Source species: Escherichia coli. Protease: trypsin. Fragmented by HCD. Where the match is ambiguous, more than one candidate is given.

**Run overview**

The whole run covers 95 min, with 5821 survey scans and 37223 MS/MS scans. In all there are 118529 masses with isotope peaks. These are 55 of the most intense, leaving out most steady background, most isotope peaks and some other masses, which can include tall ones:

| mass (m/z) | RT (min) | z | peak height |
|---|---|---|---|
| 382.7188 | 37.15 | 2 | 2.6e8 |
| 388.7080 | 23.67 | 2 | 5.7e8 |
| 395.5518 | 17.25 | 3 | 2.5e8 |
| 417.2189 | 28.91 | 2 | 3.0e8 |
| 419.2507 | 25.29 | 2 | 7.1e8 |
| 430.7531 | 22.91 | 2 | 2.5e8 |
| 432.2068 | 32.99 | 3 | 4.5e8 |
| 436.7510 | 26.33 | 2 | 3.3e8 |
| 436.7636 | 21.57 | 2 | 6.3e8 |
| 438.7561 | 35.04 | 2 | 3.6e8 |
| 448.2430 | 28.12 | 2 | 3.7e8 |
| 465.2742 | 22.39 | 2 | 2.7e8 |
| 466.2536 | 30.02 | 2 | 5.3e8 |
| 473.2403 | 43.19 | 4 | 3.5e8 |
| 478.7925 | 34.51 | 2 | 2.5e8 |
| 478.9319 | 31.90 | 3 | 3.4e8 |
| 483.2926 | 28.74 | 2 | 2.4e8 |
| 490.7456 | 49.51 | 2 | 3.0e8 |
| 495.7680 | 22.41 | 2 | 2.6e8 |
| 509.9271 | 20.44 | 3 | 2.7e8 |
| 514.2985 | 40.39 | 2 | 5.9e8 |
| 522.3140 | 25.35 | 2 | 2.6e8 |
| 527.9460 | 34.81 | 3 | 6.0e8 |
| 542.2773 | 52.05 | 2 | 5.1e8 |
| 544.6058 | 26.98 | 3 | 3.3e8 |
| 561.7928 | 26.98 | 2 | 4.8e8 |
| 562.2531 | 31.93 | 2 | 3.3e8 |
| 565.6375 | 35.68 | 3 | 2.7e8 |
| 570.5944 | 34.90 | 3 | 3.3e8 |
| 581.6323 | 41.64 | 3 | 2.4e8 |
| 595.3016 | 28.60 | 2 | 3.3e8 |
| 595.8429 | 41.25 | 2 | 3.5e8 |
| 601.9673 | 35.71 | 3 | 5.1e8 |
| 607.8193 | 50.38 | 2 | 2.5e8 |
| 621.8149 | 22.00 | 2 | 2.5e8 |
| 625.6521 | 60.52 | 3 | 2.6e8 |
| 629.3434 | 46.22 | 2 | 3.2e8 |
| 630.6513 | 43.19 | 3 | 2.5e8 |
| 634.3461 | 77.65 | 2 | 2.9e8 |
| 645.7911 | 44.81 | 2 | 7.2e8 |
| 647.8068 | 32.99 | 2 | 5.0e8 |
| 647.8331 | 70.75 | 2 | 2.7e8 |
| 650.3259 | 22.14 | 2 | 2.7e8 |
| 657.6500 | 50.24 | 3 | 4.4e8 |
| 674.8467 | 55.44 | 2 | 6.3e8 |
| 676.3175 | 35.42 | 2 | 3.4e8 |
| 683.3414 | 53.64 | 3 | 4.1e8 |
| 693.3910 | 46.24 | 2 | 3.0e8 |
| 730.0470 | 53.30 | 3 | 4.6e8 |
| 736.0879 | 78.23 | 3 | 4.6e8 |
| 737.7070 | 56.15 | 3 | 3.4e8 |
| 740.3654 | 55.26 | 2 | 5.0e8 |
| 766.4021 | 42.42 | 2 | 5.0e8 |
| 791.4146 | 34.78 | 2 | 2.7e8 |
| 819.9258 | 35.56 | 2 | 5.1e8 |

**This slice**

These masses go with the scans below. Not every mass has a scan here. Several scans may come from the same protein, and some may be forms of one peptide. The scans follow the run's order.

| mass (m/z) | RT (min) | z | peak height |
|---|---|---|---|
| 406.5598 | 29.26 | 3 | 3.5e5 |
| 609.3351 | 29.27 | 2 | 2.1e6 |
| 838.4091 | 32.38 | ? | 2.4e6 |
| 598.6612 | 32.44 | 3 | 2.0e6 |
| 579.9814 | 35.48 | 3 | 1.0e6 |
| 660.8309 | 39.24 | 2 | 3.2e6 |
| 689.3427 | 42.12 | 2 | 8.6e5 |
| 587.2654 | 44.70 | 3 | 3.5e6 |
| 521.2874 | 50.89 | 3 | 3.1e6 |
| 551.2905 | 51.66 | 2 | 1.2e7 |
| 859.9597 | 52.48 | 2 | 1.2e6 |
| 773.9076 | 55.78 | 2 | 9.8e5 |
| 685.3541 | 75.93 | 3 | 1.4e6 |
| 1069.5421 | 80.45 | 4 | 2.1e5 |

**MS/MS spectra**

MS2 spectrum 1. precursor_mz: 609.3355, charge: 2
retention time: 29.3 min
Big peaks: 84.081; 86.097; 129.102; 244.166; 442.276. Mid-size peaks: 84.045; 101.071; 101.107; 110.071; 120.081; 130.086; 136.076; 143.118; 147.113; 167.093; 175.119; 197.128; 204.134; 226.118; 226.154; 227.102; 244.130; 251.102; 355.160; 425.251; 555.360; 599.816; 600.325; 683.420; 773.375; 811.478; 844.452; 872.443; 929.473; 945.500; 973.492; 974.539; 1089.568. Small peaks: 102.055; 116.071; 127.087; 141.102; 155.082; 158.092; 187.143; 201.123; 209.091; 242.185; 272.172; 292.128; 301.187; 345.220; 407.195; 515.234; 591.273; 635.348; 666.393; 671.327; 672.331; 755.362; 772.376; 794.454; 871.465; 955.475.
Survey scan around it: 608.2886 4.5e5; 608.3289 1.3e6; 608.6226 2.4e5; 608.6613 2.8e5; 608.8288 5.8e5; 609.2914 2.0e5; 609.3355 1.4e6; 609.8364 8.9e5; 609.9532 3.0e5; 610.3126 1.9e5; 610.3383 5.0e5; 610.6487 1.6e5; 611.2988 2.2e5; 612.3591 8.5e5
Fragment matches:
ion	m/z
y(1)+ +R	175.119
y(4)+ +PGL	442.276
y(5)+ +L	555.360
y(6)+ +Q	683.420
y(7)+ +Q	811.478
y(8)+ +Y	974.539
y(9)+ +D	1089.568
b(2)+ +KD	244.130
b(3)+ +Y	407.195
y(1)-NH3+	158.092
y(4)-NH3+	425.251
y(6)-NH3+	666.393
y(7)-NH3+	794.454
b(2)-H2O+	226.118
b(2)-NH3+	227.102
a(1)+	101.107
prec-H2O++	600.325
Imm-Q-NH3	84.045
Imm-K-NH3	84.081
Imm-L/I	86.097
Imm-Q	101.071
Imm-Y	136.076
Candidates:
#1 KDYQQLPGLR | 99%

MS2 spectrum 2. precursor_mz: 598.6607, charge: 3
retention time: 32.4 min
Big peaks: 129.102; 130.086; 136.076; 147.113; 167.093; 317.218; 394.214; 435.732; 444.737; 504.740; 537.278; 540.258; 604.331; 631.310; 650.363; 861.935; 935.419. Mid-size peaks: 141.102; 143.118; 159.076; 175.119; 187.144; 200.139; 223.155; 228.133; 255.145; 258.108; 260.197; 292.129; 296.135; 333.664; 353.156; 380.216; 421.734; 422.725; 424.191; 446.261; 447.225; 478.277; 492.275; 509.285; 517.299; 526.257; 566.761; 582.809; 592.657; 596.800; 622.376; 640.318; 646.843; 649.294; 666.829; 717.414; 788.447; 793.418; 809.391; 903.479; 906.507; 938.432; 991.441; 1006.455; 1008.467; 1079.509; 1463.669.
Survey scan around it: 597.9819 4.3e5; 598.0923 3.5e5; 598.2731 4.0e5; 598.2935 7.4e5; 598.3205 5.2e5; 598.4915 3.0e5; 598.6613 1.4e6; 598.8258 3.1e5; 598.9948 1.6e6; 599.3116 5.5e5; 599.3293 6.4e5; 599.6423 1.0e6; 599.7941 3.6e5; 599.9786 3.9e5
Fragment matches:
ion	m/z
y(1)+ +K	147.113
y(2)+ +L	260.197
y(6)+	793.418
y(7)+ +L	906.507
b(1)+ +(cam)-T	159.076
b(3)+ +GH	353.156
b(4)+ +A	424.191
b(5)+ +L	537.278
b(6)+ +L	650.363
b(7)++ +H	394.214
b(8)++ +T	444.737
b(10)++ +LY	582.809
b(11)++ +Q	646.843
y(1)-H2O+	129.102
y(1)-NH3+	130.086
b(8)-H2O++	435.732
b(9)-H2O++	492.275
a(5)+	509.285
prec-H2O+++	592.657
Imm-Y	136.076
Candidates:
#1 (cam)-TGHALLHTLYQQNLK | 65%
#2 TGH(cam)ALLHTLYQQNLK | 5%
The site of the modification is ambiguous.

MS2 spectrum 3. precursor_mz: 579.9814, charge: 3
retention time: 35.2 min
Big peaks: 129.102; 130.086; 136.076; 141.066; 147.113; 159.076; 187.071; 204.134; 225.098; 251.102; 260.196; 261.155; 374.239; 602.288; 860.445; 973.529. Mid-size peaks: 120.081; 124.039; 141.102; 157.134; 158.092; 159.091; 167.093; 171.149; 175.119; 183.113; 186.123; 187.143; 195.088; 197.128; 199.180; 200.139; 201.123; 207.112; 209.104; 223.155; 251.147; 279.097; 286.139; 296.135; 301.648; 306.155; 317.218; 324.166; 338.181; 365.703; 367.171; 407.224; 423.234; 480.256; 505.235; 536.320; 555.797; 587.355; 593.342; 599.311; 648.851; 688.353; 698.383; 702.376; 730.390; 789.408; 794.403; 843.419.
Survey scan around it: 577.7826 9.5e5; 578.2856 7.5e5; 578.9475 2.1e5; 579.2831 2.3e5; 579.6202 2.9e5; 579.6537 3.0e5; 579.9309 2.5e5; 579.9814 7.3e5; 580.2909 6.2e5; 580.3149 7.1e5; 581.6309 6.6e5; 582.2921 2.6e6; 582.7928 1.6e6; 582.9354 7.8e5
Fragment matches:
ion	m/z
y(1)+ +K	147.113
y(2)+ +L	260.196
y(3)+ +N	374.239
y(6)+ +YQQ(deam)	794.403
b(2)+ +TG	159.076
b(3)+ +H	296.135
b(4)+ +A	367.171
b(5)+ +L	480.256
b(6)+ +L	593.342
b(7)++ +H	365.703
y(1)-H2O+	129.102
y(1)-NH3+	130.086
b(2)-H2O+	141.066
b(8)-H2O++	407.224
Imm-Y	136.076
Candidates:
#1 TGHALLHTLYQQ(deam)NLK | 50%
#2 TGHALLHTLYQ(deam)QNLK | 35%
#3 TGHALLHTLYQQN(deam)LK | 10%
The site of the modification is ambiguous.

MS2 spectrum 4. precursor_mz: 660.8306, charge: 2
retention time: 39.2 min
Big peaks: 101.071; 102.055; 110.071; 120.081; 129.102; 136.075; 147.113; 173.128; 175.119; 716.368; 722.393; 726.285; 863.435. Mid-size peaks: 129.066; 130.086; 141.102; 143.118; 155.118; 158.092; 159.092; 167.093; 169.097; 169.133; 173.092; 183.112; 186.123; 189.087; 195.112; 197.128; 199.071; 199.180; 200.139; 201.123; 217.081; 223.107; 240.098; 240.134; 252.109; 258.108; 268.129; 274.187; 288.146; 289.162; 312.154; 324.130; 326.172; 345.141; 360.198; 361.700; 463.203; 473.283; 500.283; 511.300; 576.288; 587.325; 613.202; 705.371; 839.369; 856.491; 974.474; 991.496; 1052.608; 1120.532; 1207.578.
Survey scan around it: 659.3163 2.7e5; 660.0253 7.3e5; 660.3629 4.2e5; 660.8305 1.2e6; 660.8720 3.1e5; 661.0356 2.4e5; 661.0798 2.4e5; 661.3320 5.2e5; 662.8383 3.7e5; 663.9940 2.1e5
Fragment matches:
ion	m/z
y(1)+ +R	175.119
y(2)+ +N	289.162
y(3)+ +A	360.198
y(4)+ +L	473.283
y(5)+ +N	587.325
y(6)+ +E	716.368
y(7)+ +F	863.435
y(8)+ +Q	991.496
y(9)+ +E	1120.532
y(10)+ +S	1207.578
b(2)+ +LS	201.123
y(1)-NH3+	158.092
y(8)-NH3+	974.474
b(2)-H2O+	183.112
b(3)-H2O+	312.154
a(2)+	173.128
int(SEQ)	345.141
Imm-Q	101.071
Imm-E	102.055
Imm-F	120.081
Candidates:
#1 LSEQFENLANR | 99%

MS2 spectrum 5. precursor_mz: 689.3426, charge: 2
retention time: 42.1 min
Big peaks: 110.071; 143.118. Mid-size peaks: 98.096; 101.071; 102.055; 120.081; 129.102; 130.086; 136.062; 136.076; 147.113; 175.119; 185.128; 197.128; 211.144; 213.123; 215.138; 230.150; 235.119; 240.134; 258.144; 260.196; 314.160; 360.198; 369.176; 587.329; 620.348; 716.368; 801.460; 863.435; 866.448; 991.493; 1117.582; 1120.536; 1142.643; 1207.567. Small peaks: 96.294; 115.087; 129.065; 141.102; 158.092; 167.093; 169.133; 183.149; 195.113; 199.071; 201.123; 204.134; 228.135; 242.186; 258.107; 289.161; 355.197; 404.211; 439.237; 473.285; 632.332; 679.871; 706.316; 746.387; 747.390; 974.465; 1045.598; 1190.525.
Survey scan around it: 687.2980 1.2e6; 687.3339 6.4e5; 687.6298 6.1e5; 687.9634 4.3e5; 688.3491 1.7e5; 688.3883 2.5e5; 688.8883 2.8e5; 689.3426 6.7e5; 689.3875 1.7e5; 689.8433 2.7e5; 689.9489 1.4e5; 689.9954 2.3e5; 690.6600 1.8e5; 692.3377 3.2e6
Against scan 4, this peptide measures about 57.02 Da heavier. The peaks in common include that scan's y(3)+, y(4)+, y(5)+, y(6)+, y(7)+, y(8)+, y(9)+ and y(10)+. Shifted by that mass: that scan's b(2)+ to 258.144.
Fragment matches:
ion	m/z
y(1)+ +R	175.119
y(2)+ +N	289.161
y(3)+ +A	360.198
y(4)+ +L	473.285
y(5)+ +N	587.329
y(6)+ +E	716.368
y(7)+ +F	863.435
y(8)+ +Q	991.493
y(9)+ +E	1120.536
y(10)+ +S	1207.567
b(2)+ +(cam)-LS	258.144
y(1)-NH3+	158.092
y(8)-NH3+	974.465
b(2)-H2O+	240.134
b(3)-H2O+	369.176
a(1)+	143.118
a(2)+	230.150
int(LA)	185.128
int(NL)	228.135
int(EQ)	258.107
Imm-Q	101.071
Imm-E	102.055
Imm-F	120.081
Candidates:
#1 (cam)-LSEQFENLANR | 85%

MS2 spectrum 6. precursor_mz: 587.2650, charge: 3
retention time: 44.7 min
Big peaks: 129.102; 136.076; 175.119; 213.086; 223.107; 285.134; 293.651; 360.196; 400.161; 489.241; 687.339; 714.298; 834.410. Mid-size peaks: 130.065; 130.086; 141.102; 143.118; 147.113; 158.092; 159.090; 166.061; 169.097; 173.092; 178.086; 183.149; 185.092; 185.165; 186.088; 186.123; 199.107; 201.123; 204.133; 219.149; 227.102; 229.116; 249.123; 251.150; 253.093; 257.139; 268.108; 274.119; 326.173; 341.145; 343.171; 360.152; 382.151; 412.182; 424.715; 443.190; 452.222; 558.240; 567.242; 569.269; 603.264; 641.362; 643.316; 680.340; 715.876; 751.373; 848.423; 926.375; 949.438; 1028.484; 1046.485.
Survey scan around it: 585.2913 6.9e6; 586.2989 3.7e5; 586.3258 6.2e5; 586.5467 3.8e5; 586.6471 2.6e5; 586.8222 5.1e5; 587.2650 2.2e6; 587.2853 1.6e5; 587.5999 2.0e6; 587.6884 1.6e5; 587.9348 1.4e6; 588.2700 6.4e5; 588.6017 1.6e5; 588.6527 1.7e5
Fragment matches:
ion	m/z
y(1)+ +R	175.119
y(3)+ +NA	360.196
y(4)+ +E	489.241
y(5)++ +P	293.651
y(6)+ +T	687.339
y(7)+ +F	834.410
y(8)+ +D	949.438
y(9)+ +P	1046.485
b(2)+ +FH	285.134
b(3)+ +D	400.161
b(5)+ +WQ	714.298
b(7)+ +PD	926.375
y(1)-NH3+	158.092
y(3)-NH3+	343.171
y(5)-NH3+	569.269
y(9)-H2O+	1028.484
b(3)-H2O+	382.151
a(2)+	257.139
int(PD-CO)	185.092
int(NA)	186.088
int(TP)	199.107
int(PD)	213.086
int(PE)	227.102
int(FT)	249.123
int(HD)	253.093
int(QPD)	341.145
int(PDF)	360.152
int(PENA)	412.182
Imm-W	159.090
Candidates:
#1 FHDWQPDFTPENAR | 99%

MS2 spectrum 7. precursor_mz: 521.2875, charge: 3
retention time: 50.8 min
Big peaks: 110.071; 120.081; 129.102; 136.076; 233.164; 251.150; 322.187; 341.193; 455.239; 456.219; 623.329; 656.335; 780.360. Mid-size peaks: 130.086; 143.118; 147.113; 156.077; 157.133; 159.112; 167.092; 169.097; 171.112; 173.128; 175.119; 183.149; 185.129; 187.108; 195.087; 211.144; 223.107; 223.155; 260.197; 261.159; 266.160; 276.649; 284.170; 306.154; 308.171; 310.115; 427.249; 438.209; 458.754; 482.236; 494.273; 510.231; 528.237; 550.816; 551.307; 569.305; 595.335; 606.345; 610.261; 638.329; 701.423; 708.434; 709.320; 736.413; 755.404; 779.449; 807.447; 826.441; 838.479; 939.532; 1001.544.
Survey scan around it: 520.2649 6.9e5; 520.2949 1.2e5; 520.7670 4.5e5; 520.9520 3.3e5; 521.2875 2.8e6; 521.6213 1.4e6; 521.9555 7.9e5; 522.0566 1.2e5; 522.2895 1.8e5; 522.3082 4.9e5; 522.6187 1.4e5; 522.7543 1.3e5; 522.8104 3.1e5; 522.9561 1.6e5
Fragment matches:
ion	m/z
y(1)+ +K	147.113
y(2)+ +H	284.170
y(3)+ +G	341.193
y(4)+ +D	456.219
y(5)+ +L	569.305
y(6)+ +S	656.335
y(7)+ +V	755.404
y(8)+ +A	826.441
y(9)+ +L	939.532
b(2)+ +HL	251.150
b(3)+ +G	308.171
b(4)+ +F	455.239
b(5)++ +P	276.649
b(6)+ +A	623.329
b(7)+ +L	736.413
b(8)+ +A	807.447
y(1)-H2O+	129.102
y(1)-NH3+	130.086
y(2)-H2O+	266.160
y(4)-H2O+	438.209
y(6)-H2O+	638.329
a(2)+	223.155
a(6)+	595.335
int(LG-CO)	143.118
int(AL-CO)	157.133
int(VS-CO)	159.112
int(GH-CO)	167.092
int(PA)	169.097
int(LG)	171.112
int(AL)	185.129
int(VS)	187.108
int(GH)	195.087
int(DGH)	310.115
Imm-H	110.071
Imm-F	120.081
Candidates:
#1 HLGFPALAVSLDGHK | 99%

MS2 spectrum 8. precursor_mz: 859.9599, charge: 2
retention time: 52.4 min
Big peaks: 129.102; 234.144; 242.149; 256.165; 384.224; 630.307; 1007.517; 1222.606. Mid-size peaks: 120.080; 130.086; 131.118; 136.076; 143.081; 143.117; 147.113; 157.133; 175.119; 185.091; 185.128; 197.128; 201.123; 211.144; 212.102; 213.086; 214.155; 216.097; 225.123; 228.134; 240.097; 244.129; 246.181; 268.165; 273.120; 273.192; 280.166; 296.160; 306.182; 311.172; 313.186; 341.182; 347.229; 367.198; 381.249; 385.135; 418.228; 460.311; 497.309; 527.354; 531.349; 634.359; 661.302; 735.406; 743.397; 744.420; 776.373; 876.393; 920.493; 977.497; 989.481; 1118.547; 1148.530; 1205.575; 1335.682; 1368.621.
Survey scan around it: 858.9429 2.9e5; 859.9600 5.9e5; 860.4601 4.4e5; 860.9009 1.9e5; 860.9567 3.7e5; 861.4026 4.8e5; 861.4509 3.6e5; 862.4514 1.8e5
Fragment matches:
ion	m/z
y(1)+ +K	147.113
y(2)+ +S	234.144
y(3)+ +L	347.229
y(4)+ +L	460.311
y(5)+ +A	531.349
y(6)+ +C	634.359
y(7)+ +T	735.406
y(9)+ +GQ	920.493
y(10)+ +S	1007.517
y(12)+ +SQ	1222.606
y(13)+ +I	1335.682
b(2)+ +AA	143.081
b(3)+ +L	256.165
b(4)+ +Q	384.224
b(5)+ +I	497.309
y(1)-H2O+	129.102
y(1)-NH3+	130.086
y(11)-NH3+	1118.547
y(12)-NH3+	1205.575
b(4)-NH3+	367.198
int(QSG)	273.120
int(ALQ)	313.186
Candidates:
#1 AALQISQSGQTCALLSK | 99%

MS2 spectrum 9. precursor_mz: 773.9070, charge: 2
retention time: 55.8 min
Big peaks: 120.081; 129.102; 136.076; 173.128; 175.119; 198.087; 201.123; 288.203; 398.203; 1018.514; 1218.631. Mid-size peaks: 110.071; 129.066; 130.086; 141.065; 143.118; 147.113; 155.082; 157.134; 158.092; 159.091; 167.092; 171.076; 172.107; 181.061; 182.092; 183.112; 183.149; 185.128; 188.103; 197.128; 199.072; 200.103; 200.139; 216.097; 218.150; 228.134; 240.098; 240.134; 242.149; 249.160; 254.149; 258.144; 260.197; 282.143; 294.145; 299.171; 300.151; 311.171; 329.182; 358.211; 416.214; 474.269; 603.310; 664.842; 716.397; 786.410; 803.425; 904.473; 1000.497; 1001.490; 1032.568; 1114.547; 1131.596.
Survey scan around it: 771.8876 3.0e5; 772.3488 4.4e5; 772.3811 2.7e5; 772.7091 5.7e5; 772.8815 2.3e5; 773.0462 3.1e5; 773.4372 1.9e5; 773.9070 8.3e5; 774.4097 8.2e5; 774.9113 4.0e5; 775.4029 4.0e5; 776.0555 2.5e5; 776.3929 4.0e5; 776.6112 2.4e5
Fragment matches:
ion	m/z
y(1)+ +R	175.119
y(2)+ +L	288.203
y(4)+ +AD	474.269
y(5)+ +E	603.310
y(6)+ +L	716.397
y(7)+ +S	803.425
y(8)+ +T	904.473
y(9)+ +N	1018.514
y(10)+ +I	1131.596
y(11)+ +S	1218.631
b(2)+ +SL	201.123
b(3)+ +Q	329.182
b(4)+ +S	416.214
y(1)-NH3+	158.092
y(9)-H2O+	1000.497
y(9)-NH3+	1001.490
y(12)-H2O++	664.842
b(2)-H2O+	183.112
b(3)-H2O+	311.171
b(4)-H2O+	398.203
a(2)+	173.128
int(QS-CO)	188.103
int(QS-H2O)	198.087
int(IN-CO)	200.139
int(QS)	216.097
int(IN)	228.134
int(LQ)	242.149
Candidates:
#1 SLQSINTSLEADLR | 99%

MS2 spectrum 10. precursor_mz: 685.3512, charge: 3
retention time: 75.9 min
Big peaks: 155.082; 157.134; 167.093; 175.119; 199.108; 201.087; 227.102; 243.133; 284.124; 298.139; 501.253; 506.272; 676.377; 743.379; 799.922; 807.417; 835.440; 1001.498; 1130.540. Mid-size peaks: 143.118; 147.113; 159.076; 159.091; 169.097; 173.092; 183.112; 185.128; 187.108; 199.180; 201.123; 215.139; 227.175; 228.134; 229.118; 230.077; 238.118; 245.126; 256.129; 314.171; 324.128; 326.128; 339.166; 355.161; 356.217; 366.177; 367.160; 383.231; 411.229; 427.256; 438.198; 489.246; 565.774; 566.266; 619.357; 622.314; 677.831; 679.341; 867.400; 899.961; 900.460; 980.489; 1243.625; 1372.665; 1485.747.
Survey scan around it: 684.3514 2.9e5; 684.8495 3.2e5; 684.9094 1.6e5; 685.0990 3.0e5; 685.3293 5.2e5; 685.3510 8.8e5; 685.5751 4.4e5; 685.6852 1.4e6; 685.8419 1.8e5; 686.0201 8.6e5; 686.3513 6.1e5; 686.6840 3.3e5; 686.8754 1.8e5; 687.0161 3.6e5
Fragment matches:
ion	m/z
y(1)+ +R	175.119
y(4)+ +PFS	506.272
y(5)+ +L	619.357
y(6)+ +G	676.377
y(7)+ +M	807.417
y(8)+ +H(cam)	1001.498
y(8)++	501.253
y(9)+ +E	1130.540
y(9)++	565.774
y(10)+ +L	1243.625
y(10)++	622.314
y(11)+ +E	1372.665
y(12)+ +L	1485.747
y(12)++	743.379
y(13)++ +I	799.922
y(14)++ +A	835.440
y(15)++ +E	899.961
b(2)+ +TG	159.076
b(3)+ +P	256.129
y(2)-NH3+	245.126
y(4)-NH3+	489.246
y(11)-H2O++	677.831
b(3)-H2O+	238.118
b(4)-H2O+	367.160
b(5)-H2O+	438.198
a(3)+	228.134
prec-H2O+++	679.341
int(GP)	155.082
int(AI-CO)	157.134
int(EA-CO)	173.092
int(AI)	185.128
int(PE-CO)	199.108
int(IL-CO)	199.180
int(EA)	201.087
int(LE-CO)	215.139
int(PE)	227.102
int(IL)	227.175
int(LE)	243.133
int(GPE)	284.124
int(PEA)	298.139
int(EAI)	314.171
int(EH(cam))	324.128
int(H(cam)M)	326.128
int(GPEA)	355.161
int(ILE)	356.217
int(EAIL)	427.256
y(15)++ iso1	900.460
Candidates:
#1 TGPEAILELEH(cam)MGLPFSR | 90%

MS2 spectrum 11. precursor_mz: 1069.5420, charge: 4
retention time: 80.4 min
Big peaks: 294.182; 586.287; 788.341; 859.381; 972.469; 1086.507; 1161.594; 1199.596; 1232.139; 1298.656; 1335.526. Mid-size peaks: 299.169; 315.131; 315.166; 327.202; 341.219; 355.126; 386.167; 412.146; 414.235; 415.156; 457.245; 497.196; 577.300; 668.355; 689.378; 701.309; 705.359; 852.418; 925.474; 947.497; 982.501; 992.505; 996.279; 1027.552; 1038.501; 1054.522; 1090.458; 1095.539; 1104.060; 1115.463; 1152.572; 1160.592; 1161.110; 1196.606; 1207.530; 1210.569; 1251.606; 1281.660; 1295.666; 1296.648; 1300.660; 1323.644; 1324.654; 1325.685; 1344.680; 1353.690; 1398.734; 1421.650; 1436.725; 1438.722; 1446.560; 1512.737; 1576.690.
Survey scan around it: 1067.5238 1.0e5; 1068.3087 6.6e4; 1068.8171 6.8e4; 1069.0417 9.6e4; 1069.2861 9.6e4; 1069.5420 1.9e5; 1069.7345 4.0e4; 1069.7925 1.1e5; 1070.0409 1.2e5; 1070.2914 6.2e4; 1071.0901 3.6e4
Fragment matches:
ion	m/z
y(2)+ +FK	294.182
y(3)+ +Y	457.245
y(4)+ +E	586.287
y(5)+ +D	701.309
y(6)+ +S	788.341
y(7)+ +A	859.381
y(8)+ +L	972.469
y(9)+ +N	1086.507
y(10)+ +I	1199.596
y(11)+ +V	1298.656
b(4)+	414.235
b(5)+ +Y	577.300
b(6)+ +Q	705.359
b(7)+ +F	852.418
b(8)+ +W	1038.501
b(9)+ +G	1095.539
b(10)+ +D	1210.569
b(11)+ +I	1323.644
b(12)+ +I	1436.725
b(19)++	1104.060
b(20)++ +L	1160.592
b(23)++ +AAQ	1295.666
b(26)++ +GDN	1438.722
b(27)+++ +V	992.505
y(6)-NH3++	386.167
y(11)-NH3+	1281.660
int(NLA)	299.169
int(NEA)	315.131
int(VIN)	327.202
int(INL)	341.219
int(QGDN)	415.156
b(11)+ iso1	1324.654
Candidates:
#1 GKDLYQFWGDIITNKLNEALAAQGDNVVINLASDEYFK picked at isotope +2 | 85%
#2 GKDLYQFWGDIITNKLNEALAAQGDN(deam)VVINLASDEYFK picked at isotope +1 | 5%
#3 GKDLYQFWGDIITN(deam)KLNEALAAQGDNVVINLASDEYFK picked at isotope +1 | 5%
A deamidated peptide is hard to tell from a heavier isotope of the unmodified one.

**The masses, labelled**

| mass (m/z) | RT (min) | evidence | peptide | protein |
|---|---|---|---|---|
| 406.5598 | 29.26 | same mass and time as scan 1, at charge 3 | KDYQQLPGLR | rmuC |
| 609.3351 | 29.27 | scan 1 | KDYQQLPGLR | rmuC |
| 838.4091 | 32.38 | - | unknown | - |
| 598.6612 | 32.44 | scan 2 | (cam)-TGHALLHTLYQQNLK (uncertain) | sdhA, if the peptide is right |
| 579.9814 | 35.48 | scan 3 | TGHALLHTLYQQ(deam)NLK (site uncertain) | sdhA |
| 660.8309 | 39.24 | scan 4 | LSEQFENLANR | rmuC |
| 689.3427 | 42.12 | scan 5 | (cam)-LSEQFENLANR | rmuC |
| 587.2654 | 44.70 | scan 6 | FHDWQPDFTPENAR | yaaA |
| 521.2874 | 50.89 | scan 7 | HLGFPALAVSLDGHK | surE |
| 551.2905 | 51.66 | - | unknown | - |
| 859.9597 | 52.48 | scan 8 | AALQISQSGQTCALLSK | sdhA |
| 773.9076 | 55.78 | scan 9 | SLQSINTSLEADLR | rmuC |
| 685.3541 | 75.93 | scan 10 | TGPEAILELEH(cam)MGLPFSR | sdhA |
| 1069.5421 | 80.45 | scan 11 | GKDLYQFWGDIITNKLNEALAAQGDNVVINLASDEYFK picked at isotope +2 | yaaA |

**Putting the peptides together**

- Scans 1, 4, 5 and 9: 3 peptides of DNA recombination protein RmuC (rmuC, P0AG72). These scans cover residues 71-84, 111-121 and 297-306 of its 475 residues.
- Scans 3, 8 and 10: 3 peptides of Succinate dehydrogenase flavoprotein subunit (sdhA, P0AC43). These scans cover residues 22-38, 91-108 and 141-155 of its 588 residues. Scan 2 may belong here too.
- Scans 6 and 11: 2 peptides of UPF0246 protein YaaA (yaaA, Q8XA76). These scans cover residues 64-77 and 140-177 of its 258 residues.